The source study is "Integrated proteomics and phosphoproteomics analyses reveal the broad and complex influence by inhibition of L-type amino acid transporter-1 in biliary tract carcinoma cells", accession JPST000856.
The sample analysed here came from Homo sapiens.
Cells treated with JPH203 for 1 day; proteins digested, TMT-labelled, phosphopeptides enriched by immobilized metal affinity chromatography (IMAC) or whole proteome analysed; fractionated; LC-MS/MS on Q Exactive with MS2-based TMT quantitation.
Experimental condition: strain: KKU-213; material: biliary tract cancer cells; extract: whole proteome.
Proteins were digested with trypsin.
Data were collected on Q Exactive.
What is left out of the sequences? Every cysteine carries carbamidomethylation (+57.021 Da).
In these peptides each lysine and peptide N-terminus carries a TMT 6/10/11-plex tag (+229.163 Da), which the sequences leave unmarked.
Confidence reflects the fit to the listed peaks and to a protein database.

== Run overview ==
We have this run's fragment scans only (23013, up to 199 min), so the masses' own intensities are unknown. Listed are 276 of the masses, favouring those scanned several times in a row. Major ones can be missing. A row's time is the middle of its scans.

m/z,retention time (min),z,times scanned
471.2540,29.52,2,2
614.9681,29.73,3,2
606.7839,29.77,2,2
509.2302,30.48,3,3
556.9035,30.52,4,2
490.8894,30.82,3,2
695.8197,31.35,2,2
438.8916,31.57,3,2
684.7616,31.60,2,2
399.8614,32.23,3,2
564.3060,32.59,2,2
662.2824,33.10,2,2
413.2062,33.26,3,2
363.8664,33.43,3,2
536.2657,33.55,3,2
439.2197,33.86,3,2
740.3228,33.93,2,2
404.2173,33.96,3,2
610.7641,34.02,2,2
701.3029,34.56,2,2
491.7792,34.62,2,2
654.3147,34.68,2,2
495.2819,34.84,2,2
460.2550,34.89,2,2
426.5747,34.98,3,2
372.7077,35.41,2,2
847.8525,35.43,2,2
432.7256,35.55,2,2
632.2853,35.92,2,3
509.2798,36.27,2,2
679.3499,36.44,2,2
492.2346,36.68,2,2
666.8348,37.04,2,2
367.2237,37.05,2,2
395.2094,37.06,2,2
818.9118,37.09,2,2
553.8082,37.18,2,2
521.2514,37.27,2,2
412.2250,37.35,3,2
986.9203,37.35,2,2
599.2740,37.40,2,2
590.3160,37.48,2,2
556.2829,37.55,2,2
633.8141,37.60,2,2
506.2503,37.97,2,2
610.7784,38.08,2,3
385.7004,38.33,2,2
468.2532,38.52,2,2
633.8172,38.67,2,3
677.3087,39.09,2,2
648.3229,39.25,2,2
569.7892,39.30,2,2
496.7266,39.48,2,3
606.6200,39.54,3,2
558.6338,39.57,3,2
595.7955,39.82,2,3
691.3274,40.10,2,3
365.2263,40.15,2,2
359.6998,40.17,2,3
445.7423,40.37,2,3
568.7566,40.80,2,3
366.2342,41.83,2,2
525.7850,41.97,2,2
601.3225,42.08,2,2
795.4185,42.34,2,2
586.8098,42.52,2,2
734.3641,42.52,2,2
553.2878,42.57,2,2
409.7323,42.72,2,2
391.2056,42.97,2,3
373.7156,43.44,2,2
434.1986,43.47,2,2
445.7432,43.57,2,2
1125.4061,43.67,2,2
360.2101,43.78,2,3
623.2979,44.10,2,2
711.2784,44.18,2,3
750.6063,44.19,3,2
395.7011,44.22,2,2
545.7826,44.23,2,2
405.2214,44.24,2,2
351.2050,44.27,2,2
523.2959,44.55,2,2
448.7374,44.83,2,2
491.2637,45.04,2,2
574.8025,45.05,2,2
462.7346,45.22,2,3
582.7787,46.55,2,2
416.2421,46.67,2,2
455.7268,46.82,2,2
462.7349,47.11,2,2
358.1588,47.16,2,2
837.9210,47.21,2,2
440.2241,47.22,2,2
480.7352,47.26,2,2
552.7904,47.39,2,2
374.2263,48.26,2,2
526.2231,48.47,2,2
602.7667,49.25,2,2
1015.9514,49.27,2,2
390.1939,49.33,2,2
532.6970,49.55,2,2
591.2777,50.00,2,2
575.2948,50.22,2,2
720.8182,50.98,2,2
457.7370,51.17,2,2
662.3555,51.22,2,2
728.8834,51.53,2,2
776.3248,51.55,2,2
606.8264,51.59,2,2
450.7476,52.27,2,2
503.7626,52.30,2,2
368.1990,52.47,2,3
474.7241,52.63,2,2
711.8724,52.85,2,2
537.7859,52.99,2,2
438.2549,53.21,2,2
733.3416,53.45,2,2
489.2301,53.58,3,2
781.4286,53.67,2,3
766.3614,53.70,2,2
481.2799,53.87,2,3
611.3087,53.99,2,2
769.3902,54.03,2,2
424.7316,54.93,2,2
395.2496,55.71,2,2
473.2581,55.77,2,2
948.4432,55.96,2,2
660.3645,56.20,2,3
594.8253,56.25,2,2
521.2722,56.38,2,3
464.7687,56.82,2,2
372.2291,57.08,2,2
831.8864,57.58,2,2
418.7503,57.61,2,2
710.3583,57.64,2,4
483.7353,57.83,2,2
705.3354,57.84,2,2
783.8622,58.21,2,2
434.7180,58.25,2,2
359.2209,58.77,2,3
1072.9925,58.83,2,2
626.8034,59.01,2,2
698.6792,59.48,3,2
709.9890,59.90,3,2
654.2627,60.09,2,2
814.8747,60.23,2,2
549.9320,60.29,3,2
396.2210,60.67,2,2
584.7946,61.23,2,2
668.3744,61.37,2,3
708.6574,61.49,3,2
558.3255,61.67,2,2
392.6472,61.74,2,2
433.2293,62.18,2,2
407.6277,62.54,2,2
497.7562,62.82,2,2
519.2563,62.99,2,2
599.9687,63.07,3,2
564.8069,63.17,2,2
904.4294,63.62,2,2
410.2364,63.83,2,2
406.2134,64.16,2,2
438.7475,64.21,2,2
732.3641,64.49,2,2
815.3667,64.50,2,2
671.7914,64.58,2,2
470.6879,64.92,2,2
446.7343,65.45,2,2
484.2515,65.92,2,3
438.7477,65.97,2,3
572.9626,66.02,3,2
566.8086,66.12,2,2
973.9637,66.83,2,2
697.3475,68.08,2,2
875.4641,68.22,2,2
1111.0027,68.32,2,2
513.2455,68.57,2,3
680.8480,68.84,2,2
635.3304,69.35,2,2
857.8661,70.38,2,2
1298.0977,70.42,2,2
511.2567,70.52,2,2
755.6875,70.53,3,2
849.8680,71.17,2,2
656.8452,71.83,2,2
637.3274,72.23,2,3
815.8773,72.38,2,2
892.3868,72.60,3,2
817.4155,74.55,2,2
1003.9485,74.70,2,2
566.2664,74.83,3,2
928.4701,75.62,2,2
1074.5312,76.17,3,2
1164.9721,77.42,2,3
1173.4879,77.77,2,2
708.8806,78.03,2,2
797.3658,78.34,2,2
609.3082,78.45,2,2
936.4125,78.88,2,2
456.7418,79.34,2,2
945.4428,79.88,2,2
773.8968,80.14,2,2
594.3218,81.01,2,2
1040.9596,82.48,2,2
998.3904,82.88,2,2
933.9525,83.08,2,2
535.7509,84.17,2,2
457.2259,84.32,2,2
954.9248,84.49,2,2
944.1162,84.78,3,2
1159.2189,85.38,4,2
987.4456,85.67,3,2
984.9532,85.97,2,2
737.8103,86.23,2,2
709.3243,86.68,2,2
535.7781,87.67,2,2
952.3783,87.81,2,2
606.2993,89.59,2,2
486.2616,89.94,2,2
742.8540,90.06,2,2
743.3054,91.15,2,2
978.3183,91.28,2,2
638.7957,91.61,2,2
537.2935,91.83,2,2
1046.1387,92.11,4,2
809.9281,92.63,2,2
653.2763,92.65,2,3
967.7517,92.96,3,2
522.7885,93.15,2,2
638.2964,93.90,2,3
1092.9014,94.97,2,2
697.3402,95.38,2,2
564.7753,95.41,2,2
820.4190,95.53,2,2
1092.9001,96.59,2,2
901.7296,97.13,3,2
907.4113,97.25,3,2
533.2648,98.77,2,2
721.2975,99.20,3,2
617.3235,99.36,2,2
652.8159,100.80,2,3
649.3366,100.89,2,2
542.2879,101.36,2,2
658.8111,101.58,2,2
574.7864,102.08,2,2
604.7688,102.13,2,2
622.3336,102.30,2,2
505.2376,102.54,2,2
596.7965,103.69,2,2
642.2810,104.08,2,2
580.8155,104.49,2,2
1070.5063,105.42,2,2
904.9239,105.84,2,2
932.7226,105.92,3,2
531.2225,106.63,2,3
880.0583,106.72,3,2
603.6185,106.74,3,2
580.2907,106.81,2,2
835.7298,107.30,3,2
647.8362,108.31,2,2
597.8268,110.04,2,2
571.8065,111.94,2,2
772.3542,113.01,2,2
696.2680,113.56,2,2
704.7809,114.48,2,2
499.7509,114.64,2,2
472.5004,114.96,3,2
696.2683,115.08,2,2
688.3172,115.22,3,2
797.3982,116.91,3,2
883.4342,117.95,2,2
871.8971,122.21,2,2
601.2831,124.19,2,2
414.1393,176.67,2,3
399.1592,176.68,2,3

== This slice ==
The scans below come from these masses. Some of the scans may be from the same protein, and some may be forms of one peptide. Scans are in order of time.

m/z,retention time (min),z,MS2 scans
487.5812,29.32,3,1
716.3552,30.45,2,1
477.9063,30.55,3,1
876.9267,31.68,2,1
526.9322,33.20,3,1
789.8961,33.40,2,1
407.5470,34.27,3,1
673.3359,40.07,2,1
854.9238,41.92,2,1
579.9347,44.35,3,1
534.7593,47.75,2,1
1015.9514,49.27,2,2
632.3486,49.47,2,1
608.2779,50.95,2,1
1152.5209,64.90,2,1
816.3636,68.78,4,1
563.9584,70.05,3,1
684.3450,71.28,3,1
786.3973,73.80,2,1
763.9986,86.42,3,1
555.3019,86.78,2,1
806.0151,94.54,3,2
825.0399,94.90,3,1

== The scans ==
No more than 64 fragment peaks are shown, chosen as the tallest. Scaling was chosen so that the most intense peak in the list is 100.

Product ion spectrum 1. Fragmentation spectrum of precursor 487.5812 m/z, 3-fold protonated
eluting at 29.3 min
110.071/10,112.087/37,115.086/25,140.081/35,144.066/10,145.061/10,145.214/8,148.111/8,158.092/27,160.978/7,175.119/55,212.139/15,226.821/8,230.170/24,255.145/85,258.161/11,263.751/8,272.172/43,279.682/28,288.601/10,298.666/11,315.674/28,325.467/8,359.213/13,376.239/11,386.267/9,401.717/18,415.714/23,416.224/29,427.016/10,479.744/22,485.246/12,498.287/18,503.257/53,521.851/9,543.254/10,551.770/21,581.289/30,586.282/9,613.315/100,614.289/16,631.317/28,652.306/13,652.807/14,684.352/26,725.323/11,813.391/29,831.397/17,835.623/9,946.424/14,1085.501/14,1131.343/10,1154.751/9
Candidates, best first:
1. ERDAEQSGSPR 99%
From: Nuclear factor 1 C-type (NFIC, P08651)
Ion assignments: 175.119 is y1, 272.172 is y2, 416.224 is y4, 503.257 is y5, 631.317 is y6, 831.397 is y8, 946.424 is y9, 359.213 is b1, 258.161 is b2(2+), 315.674 is b3(2+), 415.714 is b5(2+), 479.744 is b6(2+), 551.770 is b8(2+), 158.092 is y1-17, 255.145 is y2-17, 485.246 is y5-18, 614.289 is y6-17, 498.287 is b2-17, 613.315 is b3-17, 684.352 is b4-17, 813.391 is b5-17, 1085.501 is b8-17, 543.254 is b8-17(2+), 586.282 is b9-18(2+), 145.061 is int SG, 112.087 is immonium R-17, 230.170 is intact tag

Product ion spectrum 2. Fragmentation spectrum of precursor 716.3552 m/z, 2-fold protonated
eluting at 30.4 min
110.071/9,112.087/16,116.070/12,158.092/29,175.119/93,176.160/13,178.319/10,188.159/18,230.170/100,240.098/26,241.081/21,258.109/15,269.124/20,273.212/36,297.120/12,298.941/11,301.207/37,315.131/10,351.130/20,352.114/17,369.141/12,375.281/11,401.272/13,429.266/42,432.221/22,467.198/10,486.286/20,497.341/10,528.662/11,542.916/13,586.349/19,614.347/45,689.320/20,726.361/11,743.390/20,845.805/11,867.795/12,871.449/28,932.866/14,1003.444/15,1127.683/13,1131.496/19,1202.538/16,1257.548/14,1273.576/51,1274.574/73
Candidates, best first:
1. AQGQEQEQER 99%
From: E3 ubiquitin-protein ligase RNF25 (RNF25, Q96BH1)
Ion assignments: 175.119 is y1, 432.221 is y3, 689.320 is y5, 1003.444 is y8, 1131.496 is y9, 301.207 is b1, 429.266 is b2, 486.286 is b3, 614.347 is b4, 743.390 is b5, 871.449 is b6, 158.092 is y1-17, 726.361 is b5-17, 273.212 is a1, 401.272 is a2, 586.349 is a4, 240.098 is int QE-18, 258.109 is int QE, 297.120 is int GQE-18, 315.131 is int GQE, 112.087 is immonium R-17, 230.170 is intact tag

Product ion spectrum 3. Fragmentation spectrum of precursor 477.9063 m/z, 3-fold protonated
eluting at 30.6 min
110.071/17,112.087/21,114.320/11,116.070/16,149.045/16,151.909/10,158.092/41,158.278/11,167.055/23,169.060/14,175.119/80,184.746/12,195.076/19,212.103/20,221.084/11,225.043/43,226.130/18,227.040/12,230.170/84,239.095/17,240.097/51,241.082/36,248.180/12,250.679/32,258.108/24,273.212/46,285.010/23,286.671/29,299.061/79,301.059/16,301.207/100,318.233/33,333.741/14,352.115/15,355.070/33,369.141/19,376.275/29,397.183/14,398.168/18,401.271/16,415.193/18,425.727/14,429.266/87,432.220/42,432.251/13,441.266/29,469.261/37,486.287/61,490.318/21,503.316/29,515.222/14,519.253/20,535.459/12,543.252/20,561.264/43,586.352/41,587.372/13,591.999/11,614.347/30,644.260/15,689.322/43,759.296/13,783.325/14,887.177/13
Same neutral mass as scan 2, in a different charge state and at about the same time. Recurring here: that scan's b1, b2, b3, b4, y1, y3 and y5.
Candidates, best first:
1. AQGQEQEQER 99%
From: E3 ubiquitin-protein ligase RNF25 (RNF25, Q96BH1)
Ion assignments: 175.119 is y1, 432.220 is y3, 561.264 is y4, 689.322 is y5, 301.207 is b1, 429.266 is b2, 486.287 is b3, 614.347 is b4, 158.092 is y1-17, 415.193 is y3-17, 543.252 is y4-18, 469.261 is b3-17, 273.212 is a1, 401.271 is a2, 586.352 is a4, 112.087 is immonium R-17, 230.170 is intact tag

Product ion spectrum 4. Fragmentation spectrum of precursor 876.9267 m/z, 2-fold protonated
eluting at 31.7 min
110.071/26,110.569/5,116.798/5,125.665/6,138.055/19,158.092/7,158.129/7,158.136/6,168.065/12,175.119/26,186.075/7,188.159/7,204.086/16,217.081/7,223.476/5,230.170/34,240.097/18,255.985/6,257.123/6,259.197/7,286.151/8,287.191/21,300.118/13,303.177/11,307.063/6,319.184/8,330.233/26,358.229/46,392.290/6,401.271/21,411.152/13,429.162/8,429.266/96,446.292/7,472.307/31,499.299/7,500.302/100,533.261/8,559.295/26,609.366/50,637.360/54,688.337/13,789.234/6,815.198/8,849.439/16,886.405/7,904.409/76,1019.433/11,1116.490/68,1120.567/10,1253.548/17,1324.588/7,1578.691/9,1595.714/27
Candidates, best first:
1. GAAAHPDSEEQQQR 99%
From: Talin-1 (TLN1, Q9Y490)
Ion assignments: 175.119 is y1, 303.177 is y2, 559.295 is y4, 688.337 is y5, 904.409 is y7, 1019.433 is y8, 1116.490 is y9, 1253.548 is y10, 1324.588 is y11, 287.191 is b1, 358.229 is b2, 429.266 is b3, 500.302 is b4, 637.360 is b5, 849.439 is b7, 533.261 is b9(2+), 158.092 is y1-17, 286.151 is y2-17, 886.405 is y7-18, 259.197 is a1, 330.233 is a2, 401.271 is a3, 472.307 is a4, 609.366 is a5, 217.081 is int SE, 257.123 is int QQ, 300.118 is int PDS, 429.162 is int PDSE, 110.071 is immonium H, 230.170 is intact tag

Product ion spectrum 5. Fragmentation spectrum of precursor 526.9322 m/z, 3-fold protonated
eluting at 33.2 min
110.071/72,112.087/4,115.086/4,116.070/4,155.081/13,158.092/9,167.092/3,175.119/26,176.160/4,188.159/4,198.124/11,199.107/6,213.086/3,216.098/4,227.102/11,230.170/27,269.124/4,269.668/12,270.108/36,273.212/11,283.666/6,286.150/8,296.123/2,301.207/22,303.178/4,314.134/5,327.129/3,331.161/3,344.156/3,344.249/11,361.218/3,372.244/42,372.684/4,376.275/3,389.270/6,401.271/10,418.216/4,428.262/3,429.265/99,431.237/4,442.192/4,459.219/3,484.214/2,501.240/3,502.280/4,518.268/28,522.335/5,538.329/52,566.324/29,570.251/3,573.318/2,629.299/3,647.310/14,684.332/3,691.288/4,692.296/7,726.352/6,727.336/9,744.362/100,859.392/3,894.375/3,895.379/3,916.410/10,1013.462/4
Candidates, best first:
1. AAGHPGDPESQQR 99%
From: Talin-1 (TLN1, Q9Y490)
Ion assignments: 175.119 is y1, 303.178 is y2, 431.237 is y3, 518.268 is y4, 647.310 is y5, 744.362 is y6, 372.684 is y6(2+), 859.392 is y7, 916.410 is y8, 1013.462 is y9, 301.207 is b1, 372.244 is b2, 429.265 is b3, 566.324 is b4, 283.666 is b4(2+), 418.216 is b7(2+), 158.092 is y1-17, 286.150 is y2-17, 501.240 is y4-17, 629.299 is y5-18, 726.352 is y6-18, 727.336 is y6-17, 273.212 is a1, 344.249 is a2, 401.271 is a3, 538.329 is a4, 155.081 is int PG, 199.107 is int PE-28, 213.086 is int DP, 216.098 is int SQ, 227.102 is int PE, 270.108 is int PGD, 296.123 is int PES-18, 314.134 is int PES, 344.156 is int SQQ, 442.192 is int PESQ, 570.251 is int PESQQ, 110.071 is immonium H, 112.087 is immonium R-17, 230.170 is intact tag

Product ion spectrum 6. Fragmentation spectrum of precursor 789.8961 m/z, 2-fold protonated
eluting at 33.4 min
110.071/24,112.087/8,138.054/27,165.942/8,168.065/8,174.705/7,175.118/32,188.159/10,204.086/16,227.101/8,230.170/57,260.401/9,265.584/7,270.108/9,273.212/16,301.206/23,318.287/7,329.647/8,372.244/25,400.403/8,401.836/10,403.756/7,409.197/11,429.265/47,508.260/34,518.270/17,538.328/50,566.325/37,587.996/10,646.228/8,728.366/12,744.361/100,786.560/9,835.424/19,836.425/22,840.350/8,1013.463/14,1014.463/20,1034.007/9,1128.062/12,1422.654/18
The same neutral mass as scan 5, in a different charge state and at about the same time. Recurring here: scan 5's b1, b2, b3, b4, y1, y4, y6 and y9.
Candidates, best first:
1. AAGHPGDPESQQR 99%
From: Talin-1 (TLN1, Q9Y490)
Ion assignments: 175.118 is y1, 518.270 is y4, 744.361 is y6, 1013.463 is y9, 301.206 is b1, 372.244 is b2, 429.265 is b3, 566.325 is b4, 835.424 is b7, 273.212 is a1, 538.328 is a4, 227.101 is int PE, 270.108 is int PGD, 110.071 is immonium H, 112.087 is immonium R-17, 230.170 is intact tag

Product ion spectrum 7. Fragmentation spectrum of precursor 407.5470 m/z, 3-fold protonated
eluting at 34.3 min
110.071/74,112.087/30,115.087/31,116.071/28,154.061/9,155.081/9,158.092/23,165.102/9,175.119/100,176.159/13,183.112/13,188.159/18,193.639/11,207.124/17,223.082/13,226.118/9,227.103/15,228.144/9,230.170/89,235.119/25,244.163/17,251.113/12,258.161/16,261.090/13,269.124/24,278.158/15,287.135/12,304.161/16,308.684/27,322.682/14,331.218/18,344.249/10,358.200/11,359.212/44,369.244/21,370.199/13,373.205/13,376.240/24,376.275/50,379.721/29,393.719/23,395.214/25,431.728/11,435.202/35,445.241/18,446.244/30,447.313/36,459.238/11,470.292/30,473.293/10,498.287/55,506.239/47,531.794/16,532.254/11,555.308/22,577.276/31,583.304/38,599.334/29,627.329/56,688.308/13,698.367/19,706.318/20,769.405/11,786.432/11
Candidates, best first:
1. EREAAMER 99%
From: SH2 domain-containing protein 4A (SH2D4A, Q9H788)
Ion assignments: 175.119 is y1, 304.161 is y2, 435.202 is y3, 506.239 is y4, 577.276 is y5, 706.318 is y6, 359.212 is b1, 258.161 is b2(2+), 322.682 is b3(2+), 358.200 is b4(2+), 786.432 is b5, 393.719 is b5(2+), 459.238 is b6(2+), 158.092 is y1-17, 287.135 is y2-17, 688.308 is y6-18, 498.287 is b2-17, 627.329 is b3-17, 698.367 is b4-17, 769.405 is b5-17, 331.218 is a1, 112.087 is immonium R-17, 230.170 is intact tag

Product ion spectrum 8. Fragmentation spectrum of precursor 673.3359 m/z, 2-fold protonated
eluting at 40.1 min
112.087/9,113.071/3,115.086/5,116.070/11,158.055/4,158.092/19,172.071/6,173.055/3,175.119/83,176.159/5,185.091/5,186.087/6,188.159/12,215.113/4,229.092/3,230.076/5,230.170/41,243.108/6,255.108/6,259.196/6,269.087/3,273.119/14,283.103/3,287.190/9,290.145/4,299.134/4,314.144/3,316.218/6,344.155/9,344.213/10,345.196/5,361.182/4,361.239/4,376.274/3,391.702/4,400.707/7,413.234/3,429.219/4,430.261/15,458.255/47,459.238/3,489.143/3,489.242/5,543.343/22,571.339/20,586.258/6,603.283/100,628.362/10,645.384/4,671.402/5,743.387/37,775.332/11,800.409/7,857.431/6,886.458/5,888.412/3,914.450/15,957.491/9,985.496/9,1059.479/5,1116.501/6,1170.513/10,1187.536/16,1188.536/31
Candidates, best first:
1. GGNIGDGGGAADR 99%
From: Transitional endoplasmic reticulum ATPase (VCP, P55072)
Ion assignments: 175.119 is y1, 290.145 is y2, 361.182 is y3, 489.242 is y5, 603.283 is y7, 775.332 is y9, 888.412 is y10, 1059.479 is y12, 287.190 is b1, 344.213 is b2, 458.255 is b3, 571.339 is b4, 628.362 is b5, 743.387 is b6, 800.409 is b7, 857.431 is b8, 914.450 is b9, 985.496 is b10, 158.092 is y1-17, 273.119 is y2-17, 344.155 is y3-17, 586.258 is y7-17, 259.196 is a1, 316.218 is a2, 430.261 is a3, 543.343 is a4, 886.458 is a9, 957.491 is a10, 172.071 is int GN, 173.055 is int GD, 186.087 is int GGA, 230.076 is int GDG, 243.108 is int GGGA, 112.087 is immonium R-17, 230.170 is intact tag

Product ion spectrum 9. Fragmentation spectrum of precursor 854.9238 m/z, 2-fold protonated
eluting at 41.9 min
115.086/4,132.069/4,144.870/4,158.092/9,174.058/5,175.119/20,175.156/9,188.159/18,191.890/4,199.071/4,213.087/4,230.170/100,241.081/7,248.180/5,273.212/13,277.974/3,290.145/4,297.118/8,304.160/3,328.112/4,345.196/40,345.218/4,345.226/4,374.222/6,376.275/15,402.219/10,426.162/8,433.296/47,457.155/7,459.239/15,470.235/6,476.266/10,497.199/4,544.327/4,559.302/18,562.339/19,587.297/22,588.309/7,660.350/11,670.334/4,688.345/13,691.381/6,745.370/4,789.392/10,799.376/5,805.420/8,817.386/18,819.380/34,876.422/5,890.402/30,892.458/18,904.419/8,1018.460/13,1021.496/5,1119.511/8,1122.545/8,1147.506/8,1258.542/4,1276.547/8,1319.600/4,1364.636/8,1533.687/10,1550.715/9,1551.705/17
Candidates, best first:
1. DGGQTESNEEGK 99%
From: Ubiquitin-associated protein 2-like (UBAP2L, Q14157)
Ion assignments: 376.275 is y1, 433.296 is y2, 562.339 is y3, 691.381 is y4, 805.420 is y5, 892.458 is y6, 1021.496 is y7, 1122.545 is y8, 1364.636 is y11, 345.196 is b1, 402.219 is b2, 459.239 is b3, 587.297 is b4, 688.345 is b5, 817.386 is b6, 904.419 is b7, 1018.460 is b8, 1147.506 is b9, 1276.547 is b10, 544.327 is y3-18, 670.334 is b5-18, 799.376 is b6-18, 1258.542 is b10-18, 374.222 is a2, 559.302 is a4, 660.350 is a5, 789.392 is a6, 876.422 is a7, 1119.511 is a9, 230.170 is intact tag

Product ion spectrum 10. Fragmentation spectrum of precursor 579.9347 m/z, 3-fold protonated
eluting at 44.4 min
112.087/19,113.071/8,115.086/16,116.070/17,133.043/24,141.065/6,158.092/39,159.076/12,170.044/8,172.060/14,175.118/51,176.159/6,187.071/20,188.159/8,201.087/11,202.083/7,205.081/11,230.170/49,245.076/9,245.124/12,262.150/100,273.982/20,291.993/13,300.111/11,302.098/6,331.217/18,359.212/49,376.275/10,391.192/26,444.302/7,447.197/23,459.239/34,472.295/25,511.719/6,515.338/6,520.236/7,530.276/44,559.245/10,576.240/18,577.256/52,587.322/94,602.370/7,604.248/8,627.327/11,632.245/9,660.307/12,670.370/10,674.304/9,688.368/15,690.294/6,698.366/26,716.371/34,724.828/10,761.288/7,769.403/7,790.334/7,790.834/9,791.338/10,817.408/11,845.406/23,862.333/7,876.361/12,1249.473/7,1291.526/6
Candidates, best first:
1. EIDEECRGEESR 99%
From: Actin filament-associated protein 1-like 2 (AFAP1L2, Q8N4X5)
Ion assignments: 175.118 is y1, 262.150 is y2, 391.192 is y3, 520.236 is y4, 577.256 is y5, 447.197 is y7(2+), 511.719 is y8(2+), 576.240 is y9(2+), 690.294 is y11(2+), 359.212 is b1, 472.295 is b2, 587.322 is b3, 716.371 is b4, 845.406 is b5, 674.304 is b9(2+), 158.092 is y1-17, 245.124 is y2-17, 559.245 is y5-18, 876.361 is y7-17, 1249.473 is y10-17, 331.217 is a1, 444.302 is a2, 688.368 is a4, 817.408 is a5, 159.076 is int GE-28, 187.071 is int GE, 245.076 is int DE, 112.087 is immonium R-17, 133.043 is immonium C(cam), 230.170 is intact tag

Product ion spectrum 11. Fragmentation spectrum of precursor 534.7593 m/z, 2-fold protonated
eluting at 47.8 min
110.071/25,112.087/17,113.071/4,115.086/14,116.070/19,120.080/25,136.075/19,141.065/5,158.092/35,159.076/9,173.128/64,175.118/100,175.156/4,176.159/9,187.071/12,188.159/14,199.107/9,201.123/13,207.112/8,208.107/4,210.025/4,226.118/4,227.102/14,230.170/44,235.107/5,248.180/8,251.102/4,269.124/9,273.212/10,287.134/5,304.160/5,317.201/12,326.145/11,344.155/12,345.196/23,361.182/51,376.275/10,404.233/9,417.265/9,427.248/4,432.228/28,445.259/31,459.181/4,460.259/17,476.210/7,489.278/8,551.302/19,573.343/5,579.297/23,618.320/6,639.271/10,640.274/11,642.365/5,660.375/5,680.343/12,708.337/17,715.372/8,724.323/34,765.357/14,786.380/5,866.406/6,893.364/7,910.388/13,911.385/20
Candidates, best first:
1. DSFEGER 99%
From: Leucine zipper putative tumor suppressor 2 (LZTS2, Q9BRK4) (or a close relative)
Ion assignments: 175.118 is y1, 304.160 is y2, 361.182 is y3, 724.323 is y6, 345.196 is b1, 432.228 is b2, 579.297 is b3, 708.337 is b4, 765.357 is b5, 158.092 is y1-17, 287.134 is y2-17, 344.155 is y3-17, 317.201 is a1, 404.233 is a2, 551.302 is a3, 680.343 is a4, 159.076 is int EG-28, 187.071 is int EG, 207.112 is int SF-28, 235.107 is int SF, 112.087 is immonium R-17, 120.080 is immonium F, 230.170 is intact tag

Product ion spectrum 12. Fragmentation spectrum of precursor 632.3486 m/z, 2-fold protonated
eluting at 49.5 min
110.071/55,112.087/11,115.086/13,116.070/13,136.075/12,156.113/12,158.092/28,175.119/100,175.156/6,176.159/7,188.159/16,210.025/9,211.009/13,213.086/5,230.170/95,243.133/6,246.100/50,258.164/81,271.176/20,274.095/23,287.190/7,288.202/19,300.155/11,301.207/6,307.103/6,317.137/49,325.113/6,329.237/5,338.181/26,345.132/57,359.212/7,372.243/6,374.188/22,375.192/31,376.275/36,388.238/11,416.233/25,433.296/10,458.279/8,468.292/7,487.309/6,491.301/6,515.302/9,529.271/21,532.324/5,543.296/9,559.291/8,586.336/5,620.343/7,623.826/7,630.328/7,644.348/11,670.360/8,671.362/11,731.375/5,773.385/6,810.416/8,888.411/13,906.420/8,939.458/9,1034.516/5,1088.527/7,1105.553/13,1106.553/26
Candidates, best first:
1. GEVEEDK 90%
From: Golgin subfamily B member 1 (GOLGB1, Q14789)
Ion assignments: 376.275 is y1, 491.301 is y2, 620.343 is y3, 287.190 is b1, 416.233 is b2, 515.302 is b3, 644.348 is b4, 773.385 is b5, 888.411 is b6, 731.375 is y4-18, 388.238 is a2, 487.309 is a3, 623.826 is parent-17(2+), 230.170 is intact tag

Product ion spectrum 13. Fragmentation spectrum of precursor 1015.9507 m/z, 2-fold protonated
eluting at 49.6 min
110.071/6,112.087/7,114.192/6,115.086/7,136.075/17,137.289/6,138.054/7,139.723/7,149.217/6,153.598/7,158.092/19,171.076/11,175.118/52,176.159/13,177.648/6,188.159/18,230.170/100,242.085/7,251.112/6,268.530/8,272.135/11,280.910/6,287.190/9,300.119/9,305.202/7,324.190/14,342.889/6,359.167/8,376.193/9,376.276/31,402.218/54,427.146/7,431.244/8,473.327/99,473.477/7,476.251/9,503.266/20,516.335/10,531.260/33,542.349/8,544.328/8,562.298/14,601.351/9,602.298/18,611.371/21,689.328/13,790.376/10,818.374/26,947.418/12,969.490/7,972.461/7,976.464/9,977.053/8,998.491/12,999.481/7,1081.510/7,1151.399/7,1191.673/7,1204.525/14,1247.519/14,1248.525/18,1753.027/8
Candidates, best first:
1. GDEASEEGQN(+0.98)GS(+79.97)SPK 80%
From: Alpha-adducin (ADD1, P35611), if the peptide is right
Ion assignments: 376.276 is y1, 473.327 is y2, 287.190 is b1, 402.218 is b2, 531.260 is b3, 602.298 is b4, 689.328 is b5, 818.374 is b6, 947.418 is b7, 1247.519 is b10, 542.349 is y3-18, 503.266 is a3, 790.376 is a6, 230.170 is intact tag, 1248.525 is b10 M+1

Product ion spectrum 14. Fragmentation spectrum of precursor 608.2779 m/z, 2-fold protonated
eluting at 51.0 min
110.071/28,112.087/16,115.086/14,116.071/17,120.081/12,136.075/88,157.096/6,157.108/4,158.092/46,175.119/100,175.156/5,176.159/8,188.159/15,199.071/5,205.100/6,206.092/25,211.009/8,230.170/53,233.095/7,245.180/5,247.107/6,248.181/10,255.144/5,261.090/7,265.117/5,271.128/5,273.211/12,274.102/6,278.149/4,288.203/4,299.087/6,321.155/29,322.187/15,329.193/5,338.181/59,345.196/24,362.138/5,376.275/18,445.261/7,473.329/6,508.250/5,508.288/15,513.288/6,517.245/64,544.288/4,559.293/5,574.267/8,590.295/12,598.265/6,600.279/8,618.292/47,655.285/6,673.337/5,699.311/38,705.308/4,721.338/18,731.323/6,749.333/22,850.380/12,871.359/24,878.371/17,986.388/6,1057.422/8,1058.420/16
Candidates, best first:
1. N(+0.98)GDTMEYR 99%
From: Talin-1 (TLN1, Q9Y490)
Ion assignments: 175.119 is y1, 338.181 is y2, 598.265 is y4, 699.311 is y5, 871.359 is y7, 345.196 is b1, 517.245 is b3, 618.292 is b4, 749.333 is b5, 878.371 is b6, 157.108 is y1-18, 158.092 is y1-17, 321.155 is y2-17, 600.279 is b4-18, 731.323 is b5-18, 590.295 is a4, 721.338 is a5, 850.380 is a6, 205.100 is int TM-28, 233.095 is int TM, 261.090 is int ME, 274.102 is int GDT, 362.138 is int TME, 112.087 is immonium R-17, 136.075 is immonium Y, 230.170 is intact tag

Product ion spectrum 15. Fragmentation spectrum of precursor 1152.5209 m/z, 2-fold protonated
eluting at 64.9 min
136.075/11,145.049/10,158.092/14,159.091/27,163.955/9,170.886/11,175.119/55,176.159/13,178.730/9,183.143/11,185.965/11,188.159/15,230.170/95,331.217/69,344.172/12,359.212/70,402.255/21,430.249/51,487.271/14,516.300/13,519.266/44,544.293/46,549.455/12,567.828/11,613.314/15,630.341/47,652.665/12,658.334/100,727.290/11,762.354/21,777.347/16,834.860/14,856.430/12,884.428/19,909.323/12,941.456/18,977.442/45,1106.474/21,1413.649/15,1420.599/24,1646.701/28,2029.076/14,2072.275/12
Candidates, best first:
1. EAGGNPEGQEEGASGGESAWR 99%
From: Protein FAM83F (FAM83F, Q8NEG4)
Ion assignments: 175.119 is y1, 519.266 is y4, 762.354 is y7, 977.442 is y10, 1106.474 is y11, 1420.599 is y14, 1646.701 is y16, 359.212 is b1, 430.249 is b2, 487.271 is b3, 544.293 is b4, 658.334 is b5, 884.428 is b7, 941.456 is b8, 158.092 is y1-17, 344.172 is y2-17, 331.217 is a1, 402.255 is a2, 516.300 is a4, 630.341 is a5, 856.430 is a7, 159.091 is immonium W, 230.170 is intact tag

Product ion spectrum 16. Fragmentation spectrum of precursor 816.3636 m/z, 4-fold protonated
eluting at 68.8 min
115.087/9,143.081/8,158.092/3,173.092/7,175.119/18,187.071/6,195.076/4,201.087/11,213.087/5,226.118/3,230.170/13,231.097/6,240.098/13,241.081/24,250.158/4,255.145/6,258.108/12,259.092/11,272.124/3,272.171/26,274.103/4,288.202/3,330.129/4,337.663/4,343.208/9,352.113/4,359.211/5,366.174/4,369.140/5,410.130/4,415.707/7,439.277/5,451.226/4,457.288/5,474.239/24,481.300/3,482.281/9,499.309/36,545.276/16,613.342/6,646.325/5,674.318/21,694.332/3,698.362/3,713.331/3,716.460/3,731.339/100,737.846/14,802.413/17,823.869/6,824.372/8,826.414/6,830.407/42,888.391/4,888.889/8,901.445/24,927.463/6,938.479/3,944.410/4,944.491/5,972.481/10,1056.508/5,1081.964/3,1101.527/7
Candidates, best first:
1. EDAEGVAAEEEQEGDSGEQETGATDARPR 99%
From: DnaJ homolog subfamily C member 1 (DNAJC1, Q96KC8)
Ion assignments: 175.119 is y1, 272.171 is y2, 499.309 is y4, 250.158 is y4(2+), 944.491 is y9, 694.332 is y13(2+), 737.846 is y14(2+), 823.869 is y16(2+), 888.391 is y17(2+), 359.211 is b1, 474.239 is b2, 545.276 is b3, 674.318 is b4, 731.339 is b5, 830.407 is b6, 901.445 is b7, 972.481 is b8, 1101.527 is b9, 158.092 is y1-17, 255.145 is y2-17, 481.300 is y4-18, 482.281 is y4-17, 698.362 is y6-17, 826.414 is y8-17, 927.463 is y9-17, 1056.508 is y10-17, 713.331 is b5-18, 646.325 is a4, 802.413 is a6, 115.087 is int AA-28, 143.081 is int AA, 173.092 is int AT, 187.071 is int DA, 201.087 is int AE, 213.087 is int ET-18, 231.097 is int ET, 240.098 is int EQ-18, 241.081 is int EE-18, 258.108 is int EQ, 259.092 is int EE, 272.124 is int AAE, 274.103 is int SGE, 330.129 is int AEE, 230.170 is intact tag, 824.372 is y16(2+) M+1, 888.889 is y17(2+) M+1

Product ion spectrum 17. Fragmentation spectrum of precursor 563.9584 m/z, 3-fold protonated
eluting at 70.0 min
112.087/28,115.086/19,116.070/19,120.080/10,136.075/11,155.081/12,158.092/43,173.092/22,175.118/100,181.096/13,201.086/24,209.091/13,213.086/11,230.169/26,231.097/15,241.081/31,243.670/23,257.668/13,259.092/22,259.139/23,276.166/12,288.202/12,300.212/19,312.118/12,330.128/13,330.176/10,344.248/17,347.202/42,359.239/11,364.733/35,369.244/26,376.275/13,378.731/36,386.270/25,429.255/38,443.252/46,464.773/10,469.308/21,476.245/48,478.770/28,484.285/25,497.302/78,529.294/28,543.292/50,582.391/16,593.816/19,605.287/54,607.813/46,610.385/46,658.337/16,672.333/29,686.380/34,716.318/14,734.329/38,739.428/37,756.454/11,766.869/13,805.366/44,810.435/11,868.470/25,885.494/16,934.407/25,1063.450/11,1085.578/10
Candidates, best first:
1. RQLEEAEEEATR 99%
From: Myosin-10 (MYH10, P35580)
Ion assignments: 175.118 is y1, 276.166 is y2, 347.202 is y3, 476.245 is y4, 605.287 is y5, 734.329 is y6, 805.366 is y7, 934.407 is y8, 1063.450 is y9, 386.270 is b1, 257.668 is b2(2+), 756.454 is b4, 378.731 is b4(2+), 885.494 is b5, 443.252 is b5(2+), 478.770 is b6(2+), 1085.578 is b7, 543.292 is b7(2+), 607.813 is b8(2+), 672.333 is b9(2+), 158.092 is y1-17, 259.139 is y2-17, 330.176 is y3-17, 716.318 is y6-18, 497.302 is b2-17, 610.385 is b3-17, 739.428 is b4-17, 868.470 is b5-17, 155.081 is int AT-18, 173.092 is int AT, 201.086 is int EA, 231.097 is int EE-28, 241.081 is int EE-18, 259.092 is int EE, 312.118 is int EEA-18, 330.128 is int EEA, 112.087 is immonium R-17, 230.169 is intact tag

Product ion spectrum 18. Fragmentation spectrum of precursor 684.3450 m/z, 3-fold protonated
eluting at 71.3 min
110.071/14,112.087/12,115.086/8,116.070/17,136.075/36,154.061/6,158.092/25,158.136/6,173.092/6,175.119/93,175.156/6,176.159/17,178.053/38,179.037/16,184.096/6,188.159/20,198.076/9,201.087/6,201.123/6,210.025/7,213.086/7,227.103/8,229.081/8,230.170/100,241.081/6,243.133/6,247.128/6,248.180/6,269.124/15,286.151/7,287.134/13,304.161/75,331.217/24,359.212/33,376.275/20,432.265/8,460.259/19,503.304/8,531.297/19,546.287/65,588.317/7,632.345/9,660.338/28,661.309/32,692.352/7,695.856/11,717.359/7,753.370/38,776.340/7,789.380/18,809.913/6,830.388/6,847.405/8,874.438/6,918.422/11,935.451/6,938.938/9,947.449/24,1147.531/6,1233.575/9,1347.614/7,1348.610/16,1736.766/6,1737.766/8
Candidates, best first:
1. ETAEEEKDDLEER 99%
From: Golgin subfamily B member 1 (GOLGB1, Q14789)
Ion assignments: 175.119 is y1, 304.161 is y2, 546.287 is y4, 661.309 is y5, 776.340 is y6, 359.212 is b1, 460.259 is b2, 531.297 is b3, 660.338 is b4, 789.380 is b5, 918.422 is b6, 695.856 is b8(2+), 753.370 is b9(2+), 809.913 is b10(2+), 874.438 is b11(2+), 158.092 is y1-17, 286.151 is y2-18, 287.134 is y2-17, 331.217 is a1, 432.265 is a2, 503.304 is a3, 632.345 is a4, 173.092 is int TA, 201.087 is int AE, 243.133 is int LE, 588.317 is int KDD, 717.359 is int EKDD, 112.087 is immonium R-17, 230.170 is intact tag

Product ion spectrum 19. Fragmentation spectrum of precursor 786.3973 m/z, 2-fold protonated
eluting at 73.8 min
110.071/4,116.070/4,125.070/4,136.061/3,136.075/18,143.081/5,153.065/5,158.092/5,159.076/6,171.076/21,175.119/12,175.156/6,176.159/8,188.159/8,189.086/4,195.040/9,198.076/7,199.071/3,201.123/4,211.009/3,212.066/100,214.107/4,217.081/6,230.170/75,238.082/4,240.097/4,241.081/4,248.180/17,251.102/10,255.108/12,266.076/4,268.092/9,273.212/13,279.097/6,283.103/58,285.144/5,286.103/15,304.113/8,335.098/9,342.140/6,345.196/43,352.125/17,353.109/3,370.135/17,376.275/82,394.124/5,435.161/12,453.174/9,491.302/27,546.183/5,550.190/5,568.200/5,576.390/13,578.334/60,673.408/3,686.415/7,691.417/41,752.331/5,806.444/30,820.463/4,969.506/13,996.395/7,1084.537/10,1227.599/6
Candidates, best first:
1. N(+0.98)YEDEDSLK 99%
From: DNA topoisomerase 2-alpha (TOP2A, P11388)
Ion assignments: 376.275 is y1, 576.390 is y3, 691.417 is y4, 820.463 is y5, 1227.599 is y8, 345.196 is b1, 752.331 is b4, 996.395 is b6, 673.408 is y4-18, 136.075 is immonium Y, 230.170 is intact tag

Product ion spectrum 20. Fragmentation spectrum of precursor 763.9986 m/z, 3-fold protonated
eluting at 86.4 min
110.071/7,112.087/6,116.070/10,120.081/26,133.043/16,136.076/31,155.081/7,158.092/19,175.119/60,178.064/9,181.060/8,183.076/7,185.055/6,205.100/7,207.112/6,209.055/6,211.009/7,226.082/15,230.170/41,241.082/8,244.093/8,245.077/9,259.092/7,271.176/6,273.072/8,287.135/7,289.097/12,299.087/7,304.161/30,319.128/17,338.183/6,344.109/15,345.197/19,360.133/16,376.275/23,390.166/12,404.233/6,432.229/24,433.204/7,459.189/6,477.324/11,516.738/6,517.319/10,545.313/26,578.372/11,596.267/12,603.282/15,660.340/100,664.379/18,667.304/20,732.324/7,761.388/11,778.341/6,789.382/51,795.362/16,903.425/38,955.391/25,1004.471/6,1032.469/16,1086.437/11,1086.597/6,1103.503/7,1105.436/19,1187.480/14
Candidates, best first:
1. DSLDENEATMCQAYEER 99%
From: Leucine zipper putative tumor suppressor 2 (LZTS2, Q9BRK4)
Ion assignments: 175.119 is y1, 304.161 is y2, 433.204 is y3, 596.267 is y4, 667.304 is y5, 795.362 is y6, 955.391 is y7, 1086.437 is y8, 1187.480 is y9, 345.197 is b1, 432.229 is b2, 545.313 is b3, 660.340 is b4, 789.382 is b5, 903.425 is b6, 1032.469 is b7, 1103.503 is b8, 158.092 is y1-17, 287.135 is y2-17, 778.341 is y6-17, 404.233 is a2, 517.319 is a3, 761.388 is a5, 1004.471 is a7, 226.082 is int EN-18, 241.082 is int EE-18, 244.093 is int EN, 245.077 is int DE, 259.092 is int EE, 289.097 is int CQ, 360.133 is int CQA, 112.087 is immonium R-17, 133.043 is immonium C(cam), 136.076 is immonium Y, 230.170 is intact tag

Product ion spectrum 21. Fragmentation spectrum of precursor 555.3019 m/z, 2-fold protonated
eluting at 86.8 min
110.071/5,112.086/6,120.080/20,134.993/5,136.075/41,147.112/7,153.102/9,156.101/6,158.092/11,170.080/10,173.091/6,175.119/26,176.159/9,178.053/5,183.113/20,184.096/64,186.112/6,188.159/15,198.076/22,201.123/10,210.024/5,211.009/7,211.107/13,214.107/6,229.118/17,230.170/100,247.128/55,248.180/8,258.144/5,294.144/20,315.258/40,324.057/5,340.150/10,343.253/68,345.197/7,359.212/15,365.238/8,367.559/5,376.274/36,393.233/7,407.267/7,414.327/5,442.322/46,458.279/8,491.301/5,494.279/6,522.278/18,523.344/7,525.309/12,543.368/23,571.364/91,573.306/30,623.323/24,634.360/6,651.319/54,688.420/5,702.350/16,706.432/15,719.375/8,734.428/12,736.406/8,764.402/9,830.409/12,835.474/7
Candidates, best first: unidentified

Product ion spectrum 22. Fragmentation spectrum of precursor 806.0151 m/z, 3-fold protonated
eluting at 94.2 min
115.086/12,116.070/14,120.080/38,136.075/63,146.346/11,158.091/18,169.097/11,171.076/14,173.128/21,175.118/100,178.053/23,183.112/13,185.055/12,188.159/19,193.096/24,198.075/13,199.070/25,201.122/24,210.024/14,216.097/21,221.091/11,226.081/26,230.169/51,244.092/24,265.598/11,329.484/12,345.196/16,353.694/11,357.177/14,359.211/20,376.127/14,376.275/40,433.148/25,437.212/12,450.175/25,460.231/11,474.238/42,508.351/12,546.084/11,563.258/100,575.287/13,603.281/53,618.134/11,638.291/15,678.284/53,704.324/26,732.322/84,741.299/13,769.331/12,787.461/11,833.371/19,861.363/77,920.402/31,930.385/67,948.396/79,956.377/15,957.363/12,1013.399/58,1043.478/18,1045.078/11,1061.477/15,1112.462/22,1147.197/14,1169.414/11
Candidates, best first: no reliable match

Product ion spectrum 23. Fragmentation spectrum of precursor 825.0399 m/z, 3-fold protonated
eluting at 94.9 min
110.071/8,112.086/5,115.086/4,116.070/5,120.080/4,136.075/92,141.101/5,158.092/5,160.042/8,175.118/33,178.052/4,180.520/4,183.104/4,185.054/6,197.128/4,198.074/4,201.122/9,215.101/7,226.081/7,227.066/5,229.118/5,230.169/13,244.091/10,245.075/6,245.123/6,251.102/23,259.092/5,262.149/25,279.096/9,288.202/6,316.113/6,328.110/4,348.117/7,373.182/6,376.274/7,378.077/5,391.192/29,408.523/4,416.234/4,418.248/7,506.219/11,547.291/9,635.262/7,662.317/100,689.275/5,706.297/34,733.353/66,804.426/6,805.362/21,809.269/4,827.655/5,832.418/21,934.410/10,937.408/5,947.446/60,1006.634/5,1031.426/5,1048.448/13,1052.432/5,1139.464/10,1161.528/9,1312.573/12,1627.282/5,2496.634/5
Candidates, best first:
1. STEDAVDYSDINEVAEDESR 99%
From: Transcription initiation factor TFIID subunit 1 (TAF1, P21675)
Ion assignments: 175.118 is y1, 262.149 is y2, 391.192 is y3, 506.219 is y4, 635.262 is y5, 706.297 is y6, 805.362 is y7, 934.410 is y8, 1048.448 is y9, 1161.528 is y10, 418.248 is b2, 547.291 is b3, 662.317 is b4, 733.353 is b5, 832.418 is b6, 947.446 is b7, 1312.573 is b10, 158.092 is y1-17, 245.123 is y2-17, 373.182 is y3-18, 689.275 is y6-17, 1031.426 is y9-17, 804.426 is a6, 201.122 is int DI-28, 215.101 is int VD, 226.081 is int NE-18, 227.066 is int ED-18, 229.118 is int DI, 244.091 is int NE, 245.075 is int ED, 251.102 is int YS, 279.096 is int DY, 316.113 is int EDA, 112.086 is immonium R-17, 136.075 is immonium Y, 230.169 is intact tag

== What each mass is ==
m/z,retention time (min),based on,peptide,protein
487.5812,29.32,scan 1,ERDAEQSGSPR,NFIC
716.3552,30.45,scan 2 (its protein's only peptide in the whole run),AQGQEQEQER,RNF25 (rests on one peptide)
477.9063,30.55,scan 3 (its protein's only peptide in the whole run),AQGQEQEQER,RNF25 (rests on one peptide)
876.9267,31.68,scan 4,GAAAHPDSEEQQQR,TLN1
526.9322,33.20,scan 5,AAGHPGDPESQQR,TLN1
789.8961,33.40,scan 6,AAGHPGDPESQQR,TLN1
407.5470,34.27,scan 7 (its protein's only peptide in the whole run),EREAAMER,SH2D4A (rests on one peptide)
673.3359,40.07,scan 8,GGNIGDGGGAADR,VCP
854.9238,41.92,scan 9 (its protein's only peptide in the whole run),DGGQTESNEEGK,UBAP2L (rests on one peptide)
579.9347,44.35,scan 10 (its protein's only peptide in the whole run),EIDEECRGEESR,AFAP1L2 (rests on one peptide)
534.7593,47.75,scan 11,DSFEGER,LZTS2 (or a close relative)
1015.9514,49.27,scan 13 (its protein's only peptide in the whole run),GDEASEEGQN(+0.98)GS(+79.97)SPK (uncertain),"ADD1, if the peptide is right (rests on one peptide)"
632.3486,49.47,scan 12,GEVEEDK,GOLGB1
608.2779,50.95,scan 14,N(+0.98)GDTMEYR,TLN1
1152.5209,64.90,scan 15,EAGGNPEGQEEGASGGESAWR,FAM83F
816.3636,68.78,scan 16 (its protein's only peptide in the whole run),EDAEGVAAEEEQEGDSGEQETGATDARPR,DNAJC1 (rests on one peptide)
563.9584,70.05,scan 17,RQLEEAEEEATR,MYH10
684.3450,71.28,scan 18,ETAEEEKDDLEER,GOLGB1
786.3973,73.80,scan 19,N(+0.98)YEDEDSLK,TOP2A
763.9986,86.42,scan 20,DSLDENEATMCQAYEER,LZTS2
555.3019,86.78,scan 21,unlabelled,-
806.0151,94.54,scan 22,unlabelled,-
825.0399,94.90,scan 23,STEDAVDYSDINEVAEDESR,TAF1

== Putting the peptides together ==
- Scans 4, 5, 6 and 14: 3 peptides of Talin-1 (TLN1, Q9Y490). These scans cover residues 75-82, 876-889 and 1172-1184 of its 2541 residues.
- Scans 11 and 20: 2 peptides of Leucine zipper putative tumor suppressor 2 (LZTS2, Q9BRK4). These scans cover residues 345-361 and 594-600 of its 669 residues. 1 of the peptides could also come from a close relative.
- Scans 12 and 18: 2 peptides of Golgin subfamily B member 1 (GOLGB1, Q14789). These scans cover residues 1035-1041 and 1913-1925 of its 3259 residues.